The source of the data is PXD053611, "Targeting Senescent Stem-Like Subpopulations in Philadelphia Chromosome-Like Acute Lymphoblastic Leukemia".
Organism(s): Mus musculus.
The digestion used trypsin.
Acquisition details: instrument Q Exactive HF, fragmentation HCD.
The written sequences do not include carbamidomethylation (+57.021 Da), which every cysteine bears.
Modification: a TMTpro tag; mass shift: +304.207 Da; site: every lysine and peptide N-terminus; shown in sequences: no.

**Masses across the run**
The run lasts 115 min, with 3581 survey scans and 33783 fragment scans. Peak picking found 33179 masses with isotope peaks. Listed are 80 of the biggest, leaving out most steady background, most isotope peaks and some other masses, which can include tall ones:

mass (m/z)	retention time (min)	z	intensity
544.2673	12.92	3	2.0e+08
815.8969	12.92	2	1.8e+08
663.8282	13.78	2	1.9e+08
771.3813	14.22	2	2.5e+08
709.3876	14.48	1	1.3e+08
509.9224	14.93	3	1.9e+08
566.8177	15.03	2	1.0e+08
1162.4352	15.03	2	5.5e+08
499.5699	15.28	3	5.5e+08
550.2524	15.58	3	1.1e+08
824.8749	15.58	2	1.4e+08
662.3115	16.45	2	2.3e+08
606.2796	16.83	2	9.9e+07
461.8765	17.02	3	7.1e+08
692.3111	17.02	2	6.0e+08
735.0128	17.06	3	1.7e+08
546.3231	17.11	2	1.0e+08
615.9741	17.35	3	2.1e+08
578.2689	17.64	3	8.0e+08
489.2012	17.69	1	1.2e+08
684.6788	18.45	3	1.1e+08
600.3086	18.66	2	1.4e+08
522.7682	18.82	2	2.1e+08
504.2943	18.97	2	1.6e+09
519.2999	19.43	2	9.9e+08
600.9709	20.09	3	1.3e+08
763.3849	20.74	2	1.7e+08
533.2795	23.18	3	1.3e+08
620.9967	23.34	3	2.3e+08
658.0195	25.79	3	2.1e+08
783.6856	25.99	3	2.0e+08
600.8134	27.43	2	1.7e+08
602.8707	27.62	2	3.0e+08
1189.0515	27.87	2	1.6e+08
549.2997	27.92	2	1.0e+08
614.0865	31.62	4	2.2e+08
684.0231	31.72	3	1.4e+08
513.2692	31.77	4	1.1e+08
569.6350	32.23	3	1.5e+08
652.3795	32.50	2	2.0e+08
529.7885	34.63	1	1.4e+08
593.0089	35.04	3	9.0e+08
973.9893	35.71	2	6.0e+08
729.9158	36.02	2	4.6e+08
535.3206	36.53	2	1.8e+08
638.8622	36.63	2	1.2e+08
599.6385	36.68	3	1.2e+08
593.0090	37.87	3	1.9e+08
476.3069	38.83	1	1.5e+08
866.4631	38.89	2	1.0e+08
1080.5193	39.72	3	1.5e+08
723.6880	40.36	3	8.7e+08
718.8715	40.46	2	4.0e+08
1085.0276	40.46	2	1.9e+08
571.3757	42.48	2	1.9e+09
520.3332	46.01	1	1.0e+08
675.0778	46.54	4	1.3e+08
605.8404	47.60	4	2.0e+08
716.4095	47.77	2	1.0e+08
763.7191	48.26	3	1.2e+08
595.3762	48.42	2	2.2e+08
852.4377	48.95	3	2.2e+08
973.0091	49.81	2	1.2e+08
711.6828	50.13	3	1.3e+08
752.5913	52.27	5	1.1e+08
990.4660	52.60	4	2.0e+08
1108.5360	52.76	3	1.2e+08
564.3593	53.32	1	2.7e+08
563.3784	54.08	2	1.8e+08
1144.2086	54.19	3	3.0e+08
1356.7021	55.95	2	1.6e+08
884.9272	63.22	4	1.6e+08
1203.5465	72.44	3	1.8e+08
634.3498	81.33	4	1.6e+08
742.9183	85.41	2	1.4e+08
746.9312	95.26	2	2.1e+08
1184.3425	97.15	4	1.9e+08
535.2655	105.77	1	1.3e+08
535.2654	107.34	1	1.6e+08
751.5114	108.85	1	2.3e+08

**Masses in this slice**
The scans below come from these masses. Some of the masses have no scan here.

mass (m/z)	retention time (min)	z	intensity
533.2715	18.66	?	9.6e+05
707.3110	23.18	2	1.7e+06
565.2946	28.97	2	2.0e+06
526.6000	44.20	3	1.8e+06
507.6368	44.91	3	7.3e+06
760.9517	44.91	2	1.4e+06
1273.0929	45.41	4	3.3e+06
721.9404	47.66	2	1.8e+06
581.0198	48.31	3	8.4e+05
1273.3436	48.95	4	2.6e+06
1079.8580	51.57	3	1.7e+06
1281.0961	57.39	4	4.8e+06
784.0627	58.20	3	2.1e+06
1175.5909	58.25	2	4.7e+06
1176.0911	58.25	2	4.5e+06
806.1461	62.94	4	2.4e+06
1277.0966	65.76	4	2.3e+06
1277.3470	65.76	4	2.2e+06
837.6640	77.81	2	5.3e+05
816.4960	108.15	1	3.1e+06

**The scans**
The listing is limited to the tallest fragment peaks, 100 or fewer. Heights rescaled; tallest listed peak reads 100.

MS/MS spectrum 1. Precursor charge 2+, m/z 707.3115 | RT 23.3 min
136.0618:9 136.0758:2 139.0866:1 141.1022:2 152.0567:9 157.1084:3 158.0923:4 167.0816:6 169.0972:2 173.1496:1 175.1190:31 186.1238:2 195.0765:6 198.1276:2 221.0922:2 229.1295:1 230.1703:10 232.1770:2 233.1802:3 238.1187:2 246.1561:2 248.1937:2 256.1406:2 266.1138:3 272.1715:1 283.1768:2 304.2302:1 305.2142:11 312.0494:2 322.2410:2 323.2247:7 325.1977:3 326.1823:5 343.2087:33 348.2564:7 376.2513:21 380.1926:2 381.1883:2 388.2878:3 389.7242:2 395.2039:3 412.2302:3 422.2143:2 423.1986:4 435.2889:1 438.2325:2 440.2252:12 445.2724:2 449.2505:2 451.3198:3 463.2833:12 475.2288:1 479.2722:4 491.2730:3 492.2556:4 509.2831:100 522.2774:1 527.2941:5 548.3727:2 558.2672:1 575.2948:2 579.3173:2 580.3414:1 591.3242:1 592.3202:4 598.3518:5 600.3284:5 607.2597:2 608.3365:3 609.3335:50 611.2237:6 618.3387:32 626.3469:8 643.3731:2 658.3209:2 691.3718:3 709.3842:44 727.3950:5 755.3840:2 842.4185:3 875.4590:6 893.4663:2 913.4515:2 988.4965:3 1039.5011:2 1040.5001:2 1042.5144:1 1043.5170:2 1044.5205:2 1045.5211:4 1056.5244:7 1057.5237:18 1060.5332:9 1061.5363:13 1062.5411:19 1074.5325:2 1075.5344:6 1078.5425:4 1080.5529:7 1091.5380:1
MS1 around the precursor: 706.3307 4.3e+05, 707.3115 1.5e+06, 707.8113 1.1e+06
Identified fragments:
136.0758: immonium Y
141.1022: PA-CO internal
157.1084: y1-H2O
158.0923: y1-NH3
169.0972: PA internal
175.1190: y1
229.1295: y2-NH3
246.1561: y2
305.2142: whole tag
325.1977: y3-H2O
326.1823: y3-NH3
343.2087: y3
348.2564: a1
376.2513: b1
412.2302: y4-H3PO4
435.2889: a2
445.2724: b2-H2O
463.2833: b2
509.2831: y5-H3PO4
598.3518: a3
607.2597: y5
608.3365: b3-H2O
626.3469: b3
658.3209: precursor-H3PO4++
709.3842: b4-H3PO4
First choice: ASYT[Phospho]PS[Phospho]PAR, very strong

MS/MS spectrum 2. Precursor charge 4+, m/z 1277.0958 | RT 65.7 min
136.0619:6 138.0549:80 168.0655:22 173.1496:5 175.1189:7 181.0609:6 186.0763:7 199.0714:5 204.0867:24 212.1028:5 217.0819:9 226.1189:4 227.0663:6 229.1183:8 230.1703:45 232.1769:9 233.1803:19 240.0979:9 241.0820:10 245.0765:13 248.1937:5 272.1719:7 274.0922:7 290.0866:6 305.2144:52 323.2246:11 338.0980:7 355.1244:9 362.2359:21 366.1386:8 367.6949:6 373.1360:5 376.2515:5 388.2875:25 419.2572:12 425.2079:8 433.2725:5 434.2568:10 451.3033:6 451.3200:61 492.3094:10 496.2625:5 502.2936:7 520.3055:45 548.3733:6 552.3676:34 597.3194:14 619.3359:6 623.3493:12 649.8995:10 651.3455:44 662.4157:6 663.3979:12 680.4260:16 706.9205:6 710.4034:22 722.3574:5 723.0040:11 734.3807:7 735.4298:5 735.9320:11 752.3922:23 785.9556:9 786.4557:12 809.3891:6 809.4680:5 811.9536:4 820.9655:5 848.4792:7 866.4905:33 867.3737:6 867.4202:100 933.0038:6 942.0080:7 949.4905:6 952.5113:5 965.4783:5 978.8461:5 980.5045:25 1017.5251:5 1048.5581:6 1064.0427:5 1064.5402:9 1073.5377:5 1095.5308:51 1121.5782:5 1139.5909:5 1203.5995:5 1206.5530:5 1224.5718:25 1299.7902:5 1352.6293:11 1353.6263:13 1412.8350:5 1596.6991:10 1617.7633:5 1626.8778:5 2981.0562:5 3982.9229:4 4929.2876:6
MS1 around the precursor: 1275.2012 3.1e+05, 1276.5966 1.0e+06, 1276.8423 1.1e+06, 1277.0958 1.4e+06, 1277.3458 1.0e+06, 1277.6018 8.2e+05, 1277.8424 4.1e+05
Identified fragments:
199.0714: TD-H2O internal
217.0819: TD internal
227.0663: DE-H2O internal
229.1183: DL internal
245.0765: DE internal
305.2144: whole tag
355.1244: DEQ-H2O internal
362.2359: b1
373.1360: DEQ internal
419.2572: b2
451.3200: y1
492.3094: a3
502.2936: b3-H2O
520.3055: b3
552.3676: y2
623.3493: a4
649.8995: y6++
651.3455: b4
662.4157: y3-H2O
663.3979: y3-NH3
680.4260: y3
706.9205: y7++
734.3807: b5-H2O
735.4298: y8++
752.3922: b5
785.9556: y9++
786.4557: y9++ M+1
809.4680: y4
848.4792: y5-H2O
866.4905: y5
867.4202: b6
942.0080: y12-H3PO4++
952.5113: a7
980.5045: b7
1064.0427: y14-H3PO4++
1064.5402: y14-H3PO4++ M+1
1095.5308: b8
1206.5530: b9-H2O
1224.5718: b9
1352.6293: b10
1353.6263: b10 M+1
1412.8350: y7
First choice: GGTMTDLDEQDDESM[Oxidation]ETTGKDEDENS[Phospho]TGNKGEQTK, strong

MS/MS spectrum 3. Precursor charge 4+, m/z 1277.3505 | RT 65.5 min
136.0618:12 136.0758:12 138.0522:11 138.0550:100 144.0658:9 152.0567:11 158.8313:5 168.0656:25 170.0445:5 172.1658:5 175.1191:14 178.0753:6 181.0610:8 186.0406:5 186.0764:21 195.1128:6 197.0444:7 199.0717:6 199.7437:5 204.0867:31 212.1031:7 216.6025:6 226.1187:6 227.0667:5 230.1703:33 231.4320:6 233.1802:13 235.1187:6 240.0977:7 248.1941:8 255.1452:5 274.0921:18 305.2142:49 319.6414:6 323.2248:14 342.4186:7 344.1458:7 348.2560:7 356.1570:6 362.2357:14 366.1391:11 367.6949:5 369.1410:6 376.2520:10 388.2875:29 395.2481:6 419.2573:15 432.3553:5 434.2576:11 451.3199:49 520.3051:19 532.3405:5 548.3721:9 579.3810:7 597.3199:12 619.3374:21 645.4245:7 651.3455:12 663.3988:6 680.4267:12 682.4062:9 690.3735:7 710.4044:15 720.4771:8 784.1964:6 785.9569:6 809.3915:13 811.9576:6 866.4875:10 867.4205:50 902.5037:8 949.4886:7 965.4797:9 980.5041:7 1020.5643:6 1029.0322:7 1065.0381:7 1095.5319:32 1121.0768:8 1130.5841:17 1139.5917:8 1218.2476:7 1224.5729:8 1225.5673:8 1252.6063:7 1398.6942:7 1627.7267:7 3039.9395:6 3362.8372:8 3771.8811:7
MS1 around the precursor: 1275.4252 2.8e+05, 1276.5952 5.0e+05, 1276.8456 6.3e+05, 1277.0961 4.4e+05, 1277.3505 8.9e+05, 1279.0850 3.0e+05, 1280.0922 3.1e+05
Identified fragments:
305.2142: whole tag
344.1458: DLD internal
362.2357: b1
419.2573: b2
451.3199: y1
520.3051: b3
651.3455: b4
663.3988: y3-NH3
680.4267: y3
785.9569: y9++
866.4875: y5
867.4205: b6
980.5041: b7
1095.5319: b8
1224.5729: b9
1225.5673: b9 M+1
1252.6063: precursor-H3PO4++++
First choice: GGTMTDLDEQDDES[Phospho]M[Oxidation]ETTGKDEDENSTGNKGEQTK isolated at M+1, very weak; alternatively GGTMTDLDEQDDESM[Oxidation]ETTGKDEDENS[Phospho]TGNKGEQTK isolated at M+1, very weak; alternatively GGTMTDLDEQDDESM[Oxidation]ET[Phospho]TGKDEDENSTGNKGEQTK isolated at M+1, very weak; alternatively GGTMTDLDEQDDESM[Oxidation]ETT[Phospho]GKDEDENSTGNKGEQTK isolated at M+1, very weak
Positional isomers that this scan does not fully resolve.

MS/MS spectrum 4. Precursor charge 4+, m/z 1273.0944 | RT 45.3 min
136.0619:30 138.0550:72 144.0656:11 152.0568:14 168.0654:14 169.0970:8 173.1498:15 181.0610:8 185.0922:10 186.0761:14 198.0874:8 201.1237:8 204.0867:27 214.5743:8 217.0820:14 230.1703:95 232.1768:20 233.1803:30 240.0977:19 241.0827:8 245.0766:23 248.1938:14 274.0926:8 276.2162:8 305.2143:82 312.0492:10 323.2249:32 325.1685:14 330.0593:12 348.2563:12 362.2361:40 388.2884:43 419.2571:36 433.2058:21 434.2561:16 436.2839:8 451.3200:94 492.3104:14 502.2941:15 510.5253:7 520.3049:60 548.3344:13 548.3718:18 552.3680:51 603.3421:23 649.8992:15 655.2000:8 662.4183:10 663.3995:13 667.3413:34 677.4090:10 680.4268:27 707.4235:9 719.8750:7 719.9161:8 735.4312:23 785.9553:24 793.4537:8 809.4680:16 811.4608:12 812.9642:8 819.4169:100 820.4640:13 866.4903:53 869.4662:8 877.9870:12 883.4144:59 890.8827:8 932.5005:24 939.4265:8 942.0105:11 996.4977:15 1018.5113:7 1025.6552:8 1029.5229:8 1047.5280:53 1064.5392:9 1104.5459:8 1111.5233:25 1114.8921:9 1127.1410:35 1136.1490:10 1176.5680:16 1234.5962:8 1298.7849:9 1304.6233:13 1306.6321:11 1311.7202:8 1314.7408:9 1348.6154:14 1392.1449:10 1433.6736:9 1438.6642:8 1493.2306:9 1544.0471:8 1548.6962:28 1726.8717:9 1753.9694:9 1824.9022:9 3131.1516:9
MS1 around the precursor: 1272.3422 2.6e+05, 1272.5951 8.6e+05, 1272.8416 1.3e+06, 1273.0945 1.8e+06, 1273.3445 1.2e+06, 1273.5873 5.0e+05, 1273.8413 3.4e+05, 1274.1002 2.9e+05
Identified fragments:
305.2143: whole tag
362.2361: b1
419.2571: b2
451.3200: y1
492.3104: a3
502.2941: b3-H2O
520.3049: b3
552.3680: y2
649.8992: y6++
662.4183: y3-H2O
663.3995: y3-NH3
680.4268: y3
735.4312: y8++
785.9553: y9++
809.4680: y4
820.4640: y10-H2O++
866.4903: y5
877.9870: y11-NH3++
942.0105: y12-H2O++
1064.5392: y14-NH3++
1298.7849: y6
1753.9694: y11-H2O
First choice: GGTMT[Phospho]DLDEQDDESMETTGKDEDENSTGNKGEQTK, weak; alternatively GGTMTDLDEQDDESMETTGKDEDENS[Phospho]TGNKGEQTK, weak
Positional isomers that this scan does not fully resolve.

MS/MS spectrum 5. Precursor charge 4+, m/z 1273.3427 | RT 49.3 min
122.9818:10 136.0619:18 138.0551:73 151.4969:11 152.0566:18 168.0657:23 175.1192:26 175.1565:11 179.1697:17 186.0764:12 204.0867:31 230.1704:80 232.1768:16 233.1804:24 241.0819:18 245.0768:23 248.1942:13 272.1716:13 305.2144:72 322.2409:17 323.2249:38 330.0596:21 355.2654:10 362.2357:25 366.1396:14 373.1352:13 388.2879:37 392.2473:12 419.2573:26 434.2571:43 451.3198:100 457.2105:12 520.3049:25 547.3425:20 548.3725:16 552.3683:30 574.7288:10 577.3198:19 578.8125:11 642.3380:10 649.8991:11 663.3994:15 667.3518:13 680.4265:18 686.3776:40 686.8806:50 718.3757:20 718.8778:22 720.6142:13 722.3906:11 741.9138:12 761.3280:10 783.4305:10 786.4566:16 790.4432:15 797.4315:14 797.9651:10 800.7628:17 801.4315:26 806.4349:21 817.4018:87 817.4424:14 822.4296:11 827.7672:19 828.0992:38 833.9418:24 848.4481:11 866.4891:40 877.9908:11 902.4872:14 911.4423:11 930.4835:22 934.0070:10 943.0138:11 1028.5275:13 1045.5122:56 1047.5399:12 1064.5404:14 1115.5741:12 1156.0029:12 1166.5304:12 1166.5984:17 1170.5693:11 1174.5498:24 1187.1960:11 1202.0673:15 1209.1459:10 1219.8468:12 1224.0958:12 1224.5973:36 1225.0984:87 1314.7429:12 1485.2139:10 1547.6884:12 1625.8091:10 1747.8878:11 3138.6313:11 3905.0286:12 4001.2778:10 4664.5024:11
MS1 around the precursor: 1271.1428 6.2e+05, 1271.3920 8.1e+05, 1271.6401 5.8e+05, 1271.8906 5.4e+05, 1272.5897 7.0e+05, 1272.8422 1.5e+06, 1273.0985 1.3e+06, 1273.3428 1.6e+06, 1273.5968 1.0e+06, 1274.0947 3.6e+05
Identified fragments:
305.2144: whole tag
362.2357: b1
419.2573: b2
451.3198: y1
520.3049: b3
552.3683: y2
649.8991: y6++
663.3994: y3-NH3
680.4265: y3
866.4891: y5
1064.5404: y14-NH3++
First choice: GGTMT[Phospho]DLDEQDDESMETTGKDEDENSTGNKGEQTK isolated at M+1, weak

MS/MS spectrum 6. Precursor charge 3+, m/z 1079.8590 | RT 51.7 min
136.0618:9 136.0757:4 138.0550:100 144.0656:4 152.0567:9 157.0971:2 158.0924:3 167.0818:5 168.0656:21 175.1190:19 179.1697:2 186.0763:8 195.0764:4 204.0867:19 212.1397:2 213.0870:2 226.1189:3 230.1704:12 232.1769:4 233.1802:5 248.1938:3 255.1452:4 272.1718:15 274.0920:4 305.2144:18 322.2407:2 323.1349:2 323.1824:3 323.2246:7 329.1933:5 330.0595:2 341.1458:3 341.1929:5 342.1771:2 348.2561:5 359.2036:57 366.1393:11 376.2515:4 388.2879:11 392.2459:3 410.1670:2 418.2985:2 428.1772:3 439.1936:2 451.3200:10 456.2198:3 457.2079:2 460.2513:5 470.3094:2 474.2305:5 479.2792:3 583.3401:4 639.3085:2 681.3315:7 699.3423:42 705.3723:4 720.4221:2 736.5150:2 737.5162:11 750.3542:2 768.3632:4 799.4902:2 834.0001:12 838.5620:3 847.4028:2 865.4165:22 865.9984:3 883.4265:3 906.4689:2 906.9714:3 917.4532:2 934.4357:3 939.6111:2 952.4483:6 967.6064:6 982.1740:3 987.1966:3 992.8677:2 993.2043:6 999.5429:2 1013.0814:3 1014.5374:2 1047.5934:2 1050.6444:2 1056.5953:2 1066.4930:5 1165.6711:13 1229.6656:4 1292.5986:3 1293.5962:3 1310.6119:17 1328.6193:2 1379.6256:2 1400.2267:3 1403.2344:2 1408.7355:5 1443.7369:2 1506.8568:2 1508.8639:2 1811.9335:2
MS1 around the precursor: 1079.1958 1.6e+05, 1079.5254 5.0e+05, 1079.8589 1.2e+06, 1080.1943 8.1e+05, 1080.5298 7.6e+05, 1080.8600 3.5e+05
Identified fragments:
158.0924: y1-NH3
175.1190: y1
255.1452: y2-NH3
272.1718: y2
305.2144: whole tag
341.1458: PQD internal
341.1929: y3-H2O
342.1771: y3-NH3
359.2036: y3
428.1772: PQDS internal
456.2198: y4-H2O
457.2079: y4-NH3
474.2305: y4
681.3315: y6-H2O
699.3423: y6
737.5162: b1
768.3632: y7-H3PO4
838.5620: b2
865.4165: y8-H3PO4
865.9984: b7-H3PO4++
906.4689: b7-NH3++
906.9714: b7-NH3++ M+1
939.6111: a3
952.4483: y9-H3PO4
967.6064: b3
1050.6444: b4-CH4SO
1066.4930: y10-H3PO4
1165.6711: b5-CH4SO
1229.6656: b5
1310.6119: y12-H3PO4
1811.9335: b7-NH3
First choice: KTEM[Oxidation]DKS[Phospho]PFNSPS[Phospho]PQDSPR isolated at M+1, strong; alternatively KTEM[Oxidation]DKS[Phospho]PFNS[Phospho]PSPQDSPR isolated at M+1, very weak
Positional isomers that this scan does not fully resolve.

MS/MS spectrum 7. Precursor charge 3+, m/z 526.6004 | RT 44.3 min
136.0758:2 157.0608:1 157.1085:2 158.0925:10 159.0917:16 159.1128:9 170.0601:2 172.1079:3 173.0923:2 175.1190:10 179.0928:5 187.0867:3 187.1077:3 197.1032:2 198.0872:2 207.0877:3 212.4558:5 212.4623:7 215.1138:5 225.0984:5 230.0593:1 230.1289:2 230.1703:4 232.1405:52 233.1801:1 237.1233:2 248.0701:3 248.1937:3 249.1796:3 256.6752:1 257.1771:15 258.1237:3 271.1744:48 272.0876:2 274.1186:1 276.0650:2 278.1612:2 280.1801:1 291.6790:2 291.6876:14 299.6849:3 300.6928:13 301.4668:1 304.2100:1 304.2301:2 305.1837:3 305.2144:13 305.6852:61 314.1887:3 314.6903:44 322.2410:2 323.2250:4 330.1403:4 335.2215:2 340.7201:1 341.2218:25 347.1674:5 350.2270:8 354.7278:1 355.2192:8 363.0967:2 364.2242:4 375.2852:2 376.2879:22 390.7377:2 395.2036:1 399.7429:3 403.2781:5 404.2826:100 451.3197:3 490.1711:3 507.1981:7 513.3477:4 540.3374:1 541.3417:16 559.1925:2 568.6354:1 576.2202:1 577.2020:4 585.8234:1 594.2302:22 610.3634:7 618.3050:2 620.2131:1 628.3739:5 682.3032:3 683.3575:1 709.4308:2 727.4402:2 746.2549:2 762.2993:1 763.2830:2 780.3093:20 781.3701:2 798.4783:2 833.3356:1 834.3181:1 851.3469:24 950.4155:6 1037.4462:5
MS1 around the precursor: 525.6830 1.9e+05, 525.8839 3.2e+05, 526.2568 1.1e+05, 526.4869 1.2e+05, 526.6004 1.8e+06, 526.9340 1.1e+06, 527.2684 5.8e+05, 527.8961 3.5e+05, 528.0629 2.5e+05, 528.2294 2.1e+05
Identified fragments:
157.1085: y1-H2O
158.0925: y1-NH3
159.0917: immonium W
159.1128: SV-CO internal
175.1190: y1
187.1077: SV internal
197.1032: HS-CO internal
207.0877: HS-H2O internal
215.1138: y2-NH3
225.0984: HS internal
230.0593: SC-H2O internal
230.1289: AW-CO internal
232.1405: y2
248.0701: SC internal
258.1237: AW internal
271.1744: b2++
274.1186: WS internal
276.0650: CD internal
305.2144: whole tag
305.6852: b3-H2O++
314.6903: b3++
330.1403: y3-NH3
347.1674: y3
355.2192: b4-H2O++
363.0967: SCD internal
364.2242: b4++
376.2879: a1
390.7377: b5-H2O++
395.2036: HSVA internal
399.7429: b5++
404.2826: b1
490.1711: y4-NH3
507.1981: y4
513.3477: a2
541.3417: b2
576.2202: y5-H2O
577.2020: y5-NH3
594.2302: y5
610.3634: b3-H2O
628.3739: b3
709.4308: b4-H2O
727.4402: b4
762.2993: y6-H2O
763.2830: y6-NH3
780.3093: y6
798.4783: b5
833.3356: y7-H2O
834.3181: y7-NH3
851.3469: y7
950.4155: y8
1037.4462: y9
First choice: VHSVAWSCDGR, very strong

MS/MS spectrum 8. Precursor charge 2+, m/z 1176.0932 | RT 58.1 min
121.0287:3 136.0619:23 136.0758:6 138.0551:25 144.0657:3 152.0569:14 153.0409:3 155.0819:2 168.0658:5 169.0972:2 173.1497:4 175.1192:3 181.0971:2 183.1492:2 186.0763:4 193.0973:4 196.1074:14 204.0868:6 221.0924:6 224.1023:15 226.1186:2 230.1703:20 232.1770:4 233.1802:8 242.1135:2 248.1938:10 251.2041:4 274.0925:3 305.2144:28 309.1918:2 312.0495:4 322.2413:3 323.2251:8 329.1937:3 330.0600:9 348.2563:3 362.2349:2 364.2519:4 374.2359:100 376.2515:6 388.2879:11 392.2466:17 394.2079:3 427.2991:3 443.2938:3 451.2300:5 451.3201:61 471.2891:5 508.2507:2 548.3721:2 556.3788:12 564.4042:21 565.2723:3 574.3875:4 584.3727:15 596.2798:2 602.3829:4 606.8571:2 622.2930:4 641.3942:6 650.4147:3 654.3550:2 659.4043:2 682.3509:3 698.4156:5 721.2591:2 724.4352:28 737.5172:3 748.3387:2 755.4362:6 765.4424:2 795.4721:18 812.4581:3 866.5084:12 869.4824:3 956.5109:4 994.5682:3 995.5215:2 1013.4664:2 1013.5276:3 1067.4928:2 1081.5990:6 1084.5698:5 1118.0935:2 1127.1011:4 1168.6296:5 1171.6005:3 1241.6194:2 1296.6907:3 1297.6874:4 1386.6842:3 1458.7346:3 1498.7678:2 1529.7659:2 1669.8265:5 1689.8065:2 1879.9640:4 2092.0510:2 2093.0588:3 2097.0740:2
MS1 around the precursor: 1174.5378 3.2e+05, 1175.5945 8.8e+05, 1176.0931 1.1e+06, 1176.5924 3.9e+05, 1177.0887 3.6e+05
Identified fragments:
305.2144: whole tag
451.3201: y1
471.2891: b2-H3PO4
564.4042: y2
584.3727: b3-H3PO4
641.3942: b4-H3PO4
654.3550: a3
682.3509: b3
698.4156: b5-H3PO4
724.4352: y3
755.4362: b6-H3PO4
795.4721: y4
812.4581: b7-H3PO4
866.5084: y5
869.4824: b8-H3PO4
956.5109: b9-H3PO4
994.5682: y6
1013.5276: b10-H3PO4
1081.5990: y7
1084.5698: b11-H3PO4
1168.6296: y8
1171.6005: b12-H3PO4
1296.6907: y10
1297.6874: y10 M+1
1386.6842: b14-H3PO4
First choice: S[Phospho]PLGGGGGSGASSQAACLK isolated at M+1, very strong

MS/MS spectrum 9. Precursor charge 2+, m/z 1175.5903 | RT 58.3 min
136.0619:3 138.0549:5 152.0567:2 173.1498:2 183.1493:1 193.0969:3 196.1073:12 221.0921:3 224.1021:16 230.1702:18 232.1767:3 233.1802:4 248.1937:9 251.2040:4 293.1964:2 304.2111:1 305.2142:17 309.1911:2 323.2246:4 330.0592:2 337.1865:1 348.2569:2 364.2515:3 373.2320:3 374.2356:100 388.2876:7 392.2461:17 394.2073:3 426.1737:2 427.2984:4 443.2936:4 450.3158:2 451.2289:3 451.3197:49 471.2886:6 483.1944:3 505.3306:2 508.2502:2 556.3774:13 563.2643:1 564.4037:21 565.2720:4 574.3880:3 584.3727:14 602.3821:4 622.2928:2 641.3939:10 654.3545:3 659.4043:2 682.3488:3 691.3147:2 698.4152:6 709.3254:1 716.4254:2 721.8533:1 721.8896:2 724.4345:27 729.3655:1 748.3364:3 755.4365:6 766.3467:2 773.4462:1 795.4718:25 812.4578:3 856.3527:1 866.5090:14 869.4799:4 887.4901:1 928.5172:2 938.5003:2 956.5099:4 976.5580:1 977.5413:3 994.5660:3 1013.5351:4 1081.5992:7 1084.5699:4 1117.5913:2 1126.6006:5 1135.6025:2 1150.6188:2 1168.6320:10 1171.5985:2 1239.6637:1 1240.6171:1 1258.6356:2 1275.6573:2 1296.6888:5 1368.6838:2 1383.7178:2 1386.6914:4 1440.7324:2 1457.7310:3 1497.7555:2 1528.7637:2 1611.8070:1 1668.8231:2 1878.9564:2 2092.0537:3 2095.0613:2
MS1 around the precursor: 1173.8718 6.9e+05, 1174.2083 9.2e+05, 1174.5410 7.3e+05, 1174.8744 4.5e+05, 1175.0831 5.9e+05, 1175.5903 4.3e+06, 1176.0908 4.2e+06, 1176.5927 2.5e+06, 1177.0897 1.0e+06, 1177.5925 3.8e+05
Identified fragments:
305.2142: whole tag
451.3197: y1
471.2886: b2-H3PO4
564.4037: y2
584.3727: b3-H3PO4
641.3939: b4-H3PO4
654.3545: a3
682.3488: b3
698.4152: b5-H3PO4
724.4345: y3
755.4365: b6-H3PO4
795.4718: y4
812.4578: b7-H3PO4
866.5090: y5
869.4799: b8-H3PO4
956.5099: b9-H3PO4
977.5413: y6-NH3
994.5660: y6
1013.5351: b10-H3PO4
1081.5992: y7
1084.5699: b11-H3PO4
1126.6006: precursor-H3PO4++
1150.6188: y8-H2O
1168.6320: y8
1171.5985: b12-H3PO4
1239.6637: y9
1258.6356: b13-H3PO4
1296.6888: y10
1383.7178: y11
1386.6914: b14-H3PO4
1440.7324: y12
1457.7310: b15-H3PO4
1497.7555: y13
1528.7637: b16-H3PO4
1611.8070: y15
1668.8231: y16
1878.9564: y18
First choice: S[Phospho]PLGGGGGSGASSQAACLK, very strong

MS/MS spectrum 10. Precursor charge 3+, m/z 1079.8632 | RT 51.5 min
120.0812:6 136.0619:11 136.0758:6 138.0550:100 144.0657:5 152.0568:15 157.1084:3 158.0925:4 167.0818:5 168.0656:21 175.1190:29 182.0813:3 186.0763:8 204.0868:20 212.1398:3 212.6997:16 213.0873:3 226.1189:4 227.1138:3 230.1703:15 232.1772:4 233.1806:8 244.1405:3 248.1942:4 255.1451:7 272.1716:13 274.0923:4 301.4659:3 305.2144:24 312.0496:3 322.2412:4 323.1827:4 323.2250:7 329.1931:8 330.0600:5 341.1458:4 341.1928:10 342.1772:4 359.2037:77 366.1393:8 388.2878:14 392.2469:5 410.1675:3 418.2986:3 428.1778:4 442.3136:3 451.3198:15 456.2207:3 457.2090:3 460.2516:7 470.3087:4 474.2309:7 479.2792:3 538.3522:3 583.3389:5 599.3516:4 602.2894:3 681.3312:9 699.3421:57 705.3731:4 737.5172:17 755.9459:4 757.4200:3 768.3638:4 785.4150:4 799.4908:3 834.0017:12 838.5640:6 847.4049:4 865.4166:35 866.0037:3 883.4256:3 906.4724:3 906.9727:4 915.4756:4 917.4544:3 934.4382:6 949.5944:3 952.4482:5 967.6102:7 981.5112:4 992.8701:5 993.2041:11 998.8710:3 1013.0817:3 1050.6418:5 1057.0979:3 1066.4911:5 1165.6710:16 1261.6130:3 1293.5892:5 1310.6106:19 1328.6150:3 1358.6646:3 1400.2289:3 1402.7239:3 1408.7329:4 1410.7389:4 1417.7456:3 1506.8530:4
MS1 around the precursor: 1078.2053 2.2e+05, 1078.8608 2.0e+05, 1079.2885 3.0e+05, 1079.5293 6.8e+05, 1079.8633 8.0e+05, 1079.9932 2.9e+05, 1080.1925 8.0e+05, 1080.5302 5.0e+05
Identified fragments:
120.0812: immonium F
157.1084: y1-H2O
158.0925: y1-NH3
175.1190: y1
255.1451: y2-NH3
272.1716: y2
305.2144: whole tag
341.1458: PQD internal
341.1928: y3-H2O
342.1772: y3-NH3
359.2037: y3
428.1778: PQDS internal
456.2207: y4-H2O
457.2090: y4-NH3
474.2309: y4
602.2894: y5
681.3312: y6-H2O
699.3421: y6
737.5172: b1
768.3638: y7-H3PO4
838.5640: b2
865.4166: y8-H3PO4
866.0037: b7-H3PO4++
906.4724: b7-NH3++
906.9727: b7-NH3++ M+1
949.5944: b3-H2O
952.4482: y9-H3PO4
967.6102: b3
1050.6418: b4-CH4SO
1066.4911: y10-H3PO4
1165.6710: b5-CH4SO
1310.6106: y12-H3PO4
First choice: KTEM[Oxidation]DKS[Phospho]PFNSPS[Phospho]PQDSPR isolated at M+1, moderate; alternatively KTEM[Oxidation]DKS[Phospho]PFNS[Phospho]PSPQDSPR isolated at M+1, very weak
Positional isomers that this scan does not fully resolve.

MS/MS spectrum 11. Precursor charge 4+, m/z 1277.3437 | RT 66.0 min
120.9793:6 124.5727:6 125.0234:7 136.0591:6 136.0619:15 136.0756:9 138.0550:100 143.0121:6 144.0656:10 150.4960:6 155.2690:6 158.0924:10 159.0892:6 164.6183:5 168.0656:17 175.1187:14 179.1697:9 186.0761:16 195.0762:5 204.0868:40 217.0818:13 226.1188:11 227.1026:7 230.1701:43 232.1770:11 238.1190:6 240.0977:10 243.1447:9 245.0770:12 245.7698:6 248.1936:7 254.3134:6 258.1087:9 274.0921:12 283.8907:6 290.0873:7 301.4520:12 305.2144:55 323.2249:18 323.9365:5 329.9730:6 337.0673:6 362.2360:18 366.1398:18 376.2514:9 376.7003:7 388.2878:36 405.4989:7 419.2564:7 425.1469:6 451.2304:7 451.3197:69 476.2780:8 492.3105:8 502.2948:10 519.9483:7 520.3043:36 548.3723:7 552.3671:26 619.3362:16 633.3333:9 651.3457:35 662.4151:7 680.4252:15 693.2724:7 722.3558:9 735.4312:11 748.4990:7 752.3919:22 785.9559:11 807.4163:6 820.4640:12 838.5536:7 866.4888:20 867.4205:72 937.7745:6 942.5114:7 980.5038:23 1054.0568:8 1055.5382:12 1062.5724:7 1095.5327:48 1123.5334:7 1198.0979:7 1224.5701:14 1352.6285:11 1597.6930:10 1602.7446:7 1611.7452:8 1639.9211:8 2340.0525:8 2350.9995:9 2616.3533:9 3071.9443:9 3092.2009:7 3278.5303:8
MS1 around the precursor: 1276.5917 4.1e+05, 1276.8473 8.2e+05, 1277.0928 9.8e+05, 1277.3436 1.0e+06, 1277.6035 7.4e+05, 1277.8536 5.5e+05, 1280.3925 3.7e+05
Identified fragments:
305.2144: whole tag
362.2360: b1
419.2564: b2
451.3197: y1
492.3105: a3
502.2948: b3-H2O
520.3043: b3
552.3671: y2
633.3333: b4-H2O
651.3457: b4
662.4151: y3-H2O
680.4252: y3
735.4312: y8++
752.3919: b5
785.9559: y9++
820.4640: y10-H3PO4++
866.4888: y5
867.4205: b6
980.5038: b7
1095.5327: b8
1224.5701: b9
1352.6285: b10
1639.9211: y10-H3PO4
First choice: GGTMTDLDEQDDESM[Oxidation]ETTGKDEDENS[Phospho]TGNKGEQTK isolated at M+1, moderate; alternatively GGTMTDLDEQDDESM[Oxidation]ETTGKDEDEN[Deamidated]S[Phospho]TGNKGEQTK, very weak; alternatively GGTMTDLDEQDDESM[Oxidation]ETTGKDEDENST[Phospho]GNKGEQTK isolated at M+1, very weak

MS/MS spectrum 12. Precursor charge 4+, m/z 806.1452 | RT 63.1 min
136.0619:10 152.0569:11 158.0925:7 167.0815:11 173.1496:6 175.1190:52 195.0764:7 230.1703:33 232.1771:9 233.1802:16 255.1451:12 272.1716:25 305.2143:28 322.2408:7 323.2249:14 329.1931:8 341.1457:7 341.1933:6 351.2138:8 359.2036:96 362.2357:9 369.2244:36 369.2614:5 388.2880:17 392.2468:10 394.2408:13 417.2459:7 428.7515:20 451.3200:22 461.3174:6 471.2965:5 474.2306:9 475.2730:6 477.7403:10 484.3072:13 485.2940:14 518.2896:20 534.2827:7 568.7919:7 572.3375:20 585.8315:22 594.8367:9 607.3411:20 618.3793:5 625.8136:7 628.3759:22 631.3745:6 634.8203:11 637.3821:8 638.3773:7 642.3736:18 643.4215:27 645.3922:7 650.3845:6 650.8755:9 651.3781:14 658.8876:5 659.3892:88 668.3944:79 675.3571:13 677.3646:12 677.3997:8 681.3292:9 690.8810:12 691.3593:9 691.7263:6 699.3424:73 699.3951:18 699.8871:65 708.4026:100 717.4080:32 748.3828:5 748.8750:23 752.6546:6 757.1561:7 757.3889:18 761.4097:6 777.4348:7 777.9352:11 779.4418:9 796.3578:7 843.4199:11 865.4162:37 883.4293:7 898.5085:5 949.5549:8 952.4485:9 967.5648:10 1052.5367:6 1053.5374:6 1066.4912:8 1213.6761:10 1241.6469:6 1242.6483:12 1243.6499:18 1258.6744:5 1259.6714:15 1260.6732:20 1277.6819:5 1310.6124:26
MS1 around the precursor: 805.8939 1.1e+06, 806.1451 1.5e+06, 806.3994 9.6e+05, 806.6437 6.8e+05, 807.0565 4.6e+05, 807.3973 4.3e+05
Identified fragments:
158.0925: y1-NH3
175.1190: y1
255.1451: y2-NH3
272.1716: y2
305.2143: whole tag
341.1457: PQD internal
341.1933: y3-H2O
359.2036: y3
369.2614: b1++
474.2306: y4
484.3072: b3++
607.3411: b5++
681.3292: y6-H2O
699.3424: y6
865.4162: y8-H3PO4
952.4485: y9-H3PO4
1066.4912: y10-H3PO4
1213.6761: b5
1310.6124: y12-H3PO4
First choice: KTEMDKS[Phospho]PFNSPS[Phospho]PQDSPR isolated at M+1, weak; alternatively KTEMDKS[Phospho]PFNS[Phospho]PSPQDSPR isolated at M+1, weak
Positional isomers that this scan does not fully resolve.

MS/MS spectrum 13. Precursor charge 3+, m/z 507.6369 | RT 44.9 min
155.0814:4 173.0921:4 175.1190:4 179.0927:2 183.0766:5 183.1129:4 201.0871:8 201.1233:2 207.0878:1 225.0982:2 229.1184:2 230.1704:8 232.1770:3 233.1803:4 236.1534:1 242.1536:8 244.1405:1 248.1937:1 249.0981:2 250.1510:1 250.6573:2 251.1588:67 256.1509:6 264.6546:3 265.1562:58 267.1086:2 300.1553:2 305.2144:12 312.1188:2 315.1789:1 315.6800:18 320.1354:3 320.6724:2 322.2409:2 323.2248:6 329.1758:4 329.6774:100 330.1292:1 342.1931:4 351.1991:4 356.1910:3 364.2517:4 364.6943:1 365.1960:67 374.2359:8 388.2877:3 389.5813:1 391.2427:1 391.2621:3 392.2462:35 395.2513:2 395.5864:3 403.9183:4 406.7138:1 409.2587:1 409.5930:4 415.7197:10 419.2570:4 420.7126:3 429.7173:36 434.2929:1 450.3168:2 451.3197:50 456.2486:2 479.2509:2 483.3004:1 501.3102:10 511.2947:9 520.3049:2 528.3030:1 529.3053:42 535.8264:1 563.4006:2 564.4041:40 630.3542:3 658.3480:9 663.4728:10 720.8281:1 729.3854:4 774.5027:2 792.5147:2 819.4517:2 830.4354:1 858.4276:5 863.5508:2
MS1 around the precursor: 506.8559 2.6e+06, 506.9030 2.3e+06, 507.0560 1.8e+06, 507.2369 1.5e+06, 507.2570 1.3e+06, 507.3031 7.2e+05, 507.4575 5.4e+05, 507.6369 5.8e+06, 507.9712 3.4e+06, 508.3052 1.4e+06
Identified fragments:
173.0921: EA-CO internal
183.0766: EA-H2O internal
201.0871: EA internal
201.1233: EV-CO internal
229.1184: EV internal
249.0981: HE-H2O internal
256.1509: b2-H2O++
265.1562: b2++
267.1086: HE internal
300.1553: AEV internal
305.2144: whole tag
312.1188: EAE-H2O internal
320.6724: b3-H2O++
329.6774: b3++
330.1292: EAE internal
356.1910: b4-H2O++
364.2517: a1
365.1960: b4++
392.2462: b1
420.7126: b5-H2O++
429.7173: b5++
434.2929: y1-NH3
451.3197: y1
479.2509: b6++
501.3102: a2
511.2947: b2-H2O
529.3053: b2
564.4041: y2
630.3542: a3
658.3480: b3
663.4728: y3
729.3854: b4
774.5027: y4-H2O
792.5147: y4
830.4354: a5
858.4276: b5
863.5508: y5
First choice: SHEAEVLK, very strong

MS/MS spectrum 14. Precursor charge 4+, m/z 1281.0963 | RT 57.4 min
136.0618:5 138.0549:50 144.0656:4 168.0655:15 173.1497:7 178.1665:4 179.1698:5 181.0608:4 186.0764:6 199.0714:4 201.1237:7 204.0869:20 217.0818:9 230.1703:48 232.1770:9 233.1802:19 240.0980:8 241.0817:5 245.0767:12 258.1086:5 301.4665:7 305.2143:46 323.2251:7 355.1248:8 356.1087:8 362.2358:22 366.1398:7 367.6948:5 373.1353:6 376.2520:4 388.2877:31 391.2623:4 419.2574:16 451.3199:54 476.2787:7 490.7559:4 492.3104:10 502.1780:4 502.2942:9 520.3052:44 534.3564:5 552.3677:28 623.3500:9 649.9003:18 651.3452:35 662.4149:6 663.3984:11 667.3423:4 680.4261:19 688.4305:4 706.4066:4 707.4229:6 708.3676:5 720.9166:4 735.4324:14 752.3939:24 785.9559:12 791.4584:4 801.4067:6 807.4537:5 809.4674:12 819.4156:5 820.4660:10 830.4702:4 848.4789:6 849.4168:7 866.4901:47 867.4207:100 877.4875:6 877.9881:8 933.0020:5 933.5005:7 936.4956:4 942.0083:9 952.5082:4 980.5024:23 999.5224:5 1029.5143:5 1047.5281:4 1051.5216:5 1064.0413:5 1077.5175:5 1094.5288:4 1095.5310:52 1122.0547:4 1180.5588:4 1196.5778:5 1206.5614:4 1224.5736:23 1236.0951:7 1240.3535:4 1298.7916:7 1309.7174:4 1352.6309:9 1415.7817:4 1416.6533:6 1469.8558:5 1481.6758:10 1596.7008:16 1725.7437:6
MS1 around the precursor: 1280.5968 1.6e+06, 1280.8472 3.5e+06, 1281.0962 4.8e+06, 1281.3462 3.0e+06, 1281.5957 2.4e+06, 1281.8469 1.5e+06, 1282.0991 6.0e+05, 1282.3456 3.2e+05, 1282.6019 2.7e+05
Relative to scan 2, the neutral mass is about 16.00 Da heavier. Shared peaks include that scan's y1, y2, y3, y4, y5, y6++, y8++ and y9++. Moved by the same mass: that scan's b4 to 667.3423.
Identified fragments:
305.2143: whole tag
355.1248: DEQ-H2O internal
362.2358: b1
373.1353: DEQ internal
391.2623: a2
419.2574: b2
451.3199: y1
492.3104: a3
502.2942: b3-H2O
520.3052: b3
534.3564: y2-H2O
552.3677: y2
649.9003: y6++
662.4149: y3-H2O
663.3984: y3-NH3
667.3423: b4
680.4261: y3
706.4066: TGKD internal
735.4324: y8++
785.9559: y9++
791.4584: y4-H2O
809.4674: y4
819.4156: b6-CH4SO
820.4660: y10-H3PO4++
848.4789: y5-H2O
866.4901: y5
877.4875: y11-H3PO4++
877.9881: y11-H3PO4++ M+1
942.0083: y12-H3PO4++
999.5224: y13-H3PO4++
1047.5281: b8-CH4SO
1064.0413: y14-H3PO4++
1298.7916: y6
1469.8558: y8
First choice: GGTM[Oxidation]TDLDEQDDESM[Oxidation]ETTGKDEDENS[Phospho]TGNKGEQTK, strong; alternatively GGTM[Oxidation]TDLDEQDDESM[Oxidation]ETTGKDEDENST[Phospho]GNKGEQTK, very weak
Positional isomers that this scan does not fully resolve.

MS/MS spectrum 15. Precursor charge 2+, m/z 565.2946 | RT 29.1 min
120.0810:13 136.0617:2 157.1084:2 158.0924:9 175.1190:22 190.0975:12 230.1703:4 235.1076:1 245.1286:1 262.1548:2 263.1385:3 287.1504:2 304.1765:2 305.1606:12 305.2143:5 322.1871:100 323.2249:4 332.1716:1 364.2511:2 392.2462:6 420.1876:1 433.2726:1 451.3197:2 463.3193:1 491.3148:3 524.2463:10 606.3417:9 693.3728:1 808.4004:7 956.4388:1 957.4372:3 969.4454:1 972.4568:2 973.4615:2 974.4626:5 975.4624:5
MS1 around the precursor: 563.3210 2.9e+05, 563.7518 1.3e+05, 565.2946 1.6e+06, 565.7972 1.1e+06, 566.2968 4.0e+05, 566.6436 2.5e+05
Identified fragments:
120.0810: immonium F
157.1084: y1-H2O
158.0924: y1-NH3
175.1190: y1
304.1765: y2-H2O
305.1606: y2-NH3
305.2143: whole tag
322.1871: y2
364.2511: a1
392.2462: b1
420.1876: y3-NH3
463.3193: a2
491.3148: b2
524.2463: y4
606.3417: b3
693.3728: b4
808.4004: b5
First choice: SVDSDFR, very strong

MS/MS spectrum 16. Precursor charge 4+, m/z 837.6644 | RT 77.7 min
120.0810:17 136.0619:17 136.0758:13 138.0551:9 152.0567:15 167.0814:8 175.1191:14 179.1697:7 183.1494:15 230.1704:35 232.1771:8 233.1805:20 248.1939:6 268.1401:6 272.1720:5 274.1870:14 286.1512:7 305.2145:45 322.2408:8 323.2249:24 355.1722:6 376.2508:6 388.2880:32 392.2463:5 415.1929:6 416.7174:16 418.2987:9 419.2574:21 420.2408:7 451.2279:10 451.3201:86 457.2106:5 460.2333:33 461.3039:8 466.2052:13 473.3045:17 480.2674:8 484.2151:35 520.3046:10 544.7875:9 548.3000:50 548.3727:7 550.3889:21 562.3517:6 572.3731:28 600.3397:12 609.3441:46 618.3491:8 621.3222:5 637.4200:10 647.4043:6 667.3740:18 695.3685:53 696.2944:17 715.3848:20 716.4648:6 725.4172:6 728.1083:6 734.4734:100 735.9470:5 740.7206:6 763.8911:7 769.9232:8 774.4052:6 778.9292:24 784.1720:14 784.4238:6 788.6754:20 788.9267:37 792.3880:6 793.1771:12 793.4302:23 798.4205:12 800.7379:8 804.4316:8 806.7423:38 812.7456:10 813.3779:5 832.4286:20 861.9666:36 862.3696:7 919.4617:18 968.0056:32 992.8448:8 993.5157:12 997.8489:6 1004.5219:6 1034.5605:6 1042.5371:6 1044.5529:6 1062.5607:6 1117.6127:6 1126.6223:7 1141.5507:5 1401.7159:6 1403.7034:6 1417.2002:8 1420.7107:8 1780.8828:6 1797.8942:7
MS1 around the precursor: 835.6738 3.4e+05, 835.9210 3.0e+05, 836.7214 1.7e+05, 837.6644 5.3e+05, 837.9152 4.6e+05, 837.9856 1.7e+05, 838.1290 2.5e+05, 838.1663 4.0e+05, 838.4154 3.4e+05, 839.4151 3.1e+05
Identified fragments:
120.0810: immonium F
268.1401: ER-H2O internal
286.1512: ER internal
305.2145: whole tag
415.1929: ERE internal
416.7174: b4++
419.2574: b1
451.2279: b5-H2O++
451.3201: y1
460.2333: b5++
520.3046: a2
548.3000: b2
550.3889: y2
609.3441: y8-H3PO4++
637.4200: y3
667.3740: a3
695.3685: b3
715.3848: y10-H3PO4++
716.4648: y4-H2O
734.4734: y4
769.9232: b11-H2O++
778.9292: b11++
804.4316: a4
832.4286: b4
861.9666: b13-H3PO4++
919.4617: b5
968.0056: b15-H3PO4++
First choice: NEFHSPIGLTRPS[Phospho]PDERES[Phospho]PSVK, strong

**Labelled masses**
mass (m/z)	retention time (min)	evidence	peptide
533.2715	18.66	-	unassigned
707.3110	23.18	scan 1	ASYT[Phospho]PS[Phospho]PAR
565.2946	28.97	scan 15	SVDSDFR
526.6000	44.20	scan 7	VHSVAWSCDGR
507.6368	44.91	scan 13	SHEAEVLK
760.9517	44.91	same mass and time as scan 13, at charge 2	SHEAEVLK
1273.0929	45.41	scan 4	GGTMT[Phospho]DLDEQDDESMETTGKDEDENSTGNKGEQTK (site uncertain)
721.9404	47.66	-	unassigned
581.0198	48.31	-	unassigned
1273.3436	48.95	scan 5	GGTMT[Phospho]DLDEQDDESMETTGKDEDENSTGNKGEQTK isolated at M+1 (uncertain)
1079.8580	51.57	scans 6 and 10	KTEM[Oxidation]DKS[Phospho]PFNSPS[Phospho]PQDSPR isolated at M+1 (site uncertain)
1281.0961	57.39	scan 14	GGTM[Oxidation]TDLDEQDDESM[Oxidation]ETTGKDEDENS[Phospho]TGNKGEQTK (site uncertain)
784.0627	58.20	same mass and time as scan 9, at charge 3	S[Phospho]PLGGGGGSGASSQAACLK
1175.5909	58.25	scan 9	S[Phospho]PLGGGGGSGASSQAACLK
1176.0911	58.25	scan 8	S[Phospho]PLGGGGGSGASSQAACLK isolated at M+1
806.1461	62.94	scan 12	KTEMDKS[Phospho]PFNSPS[Phospho]PQDSPR isolated at M+1 (site uncertain)
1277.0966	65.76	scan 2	GGTMTDLDEQDDESM[Oxidation]ETTGKDEDENS[Phospho]TGNKGEQTK
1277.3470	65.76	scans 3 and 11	GGTMTDLDEQDDESM[Oxidation]ETTGKDEDENS[Phospho]TGNKGEQTK isolated at M+1 (modification uncertain)
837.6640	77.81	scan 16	NEFHSPIGLTRPS[Phospho]PDERES[Phospho]PSVK
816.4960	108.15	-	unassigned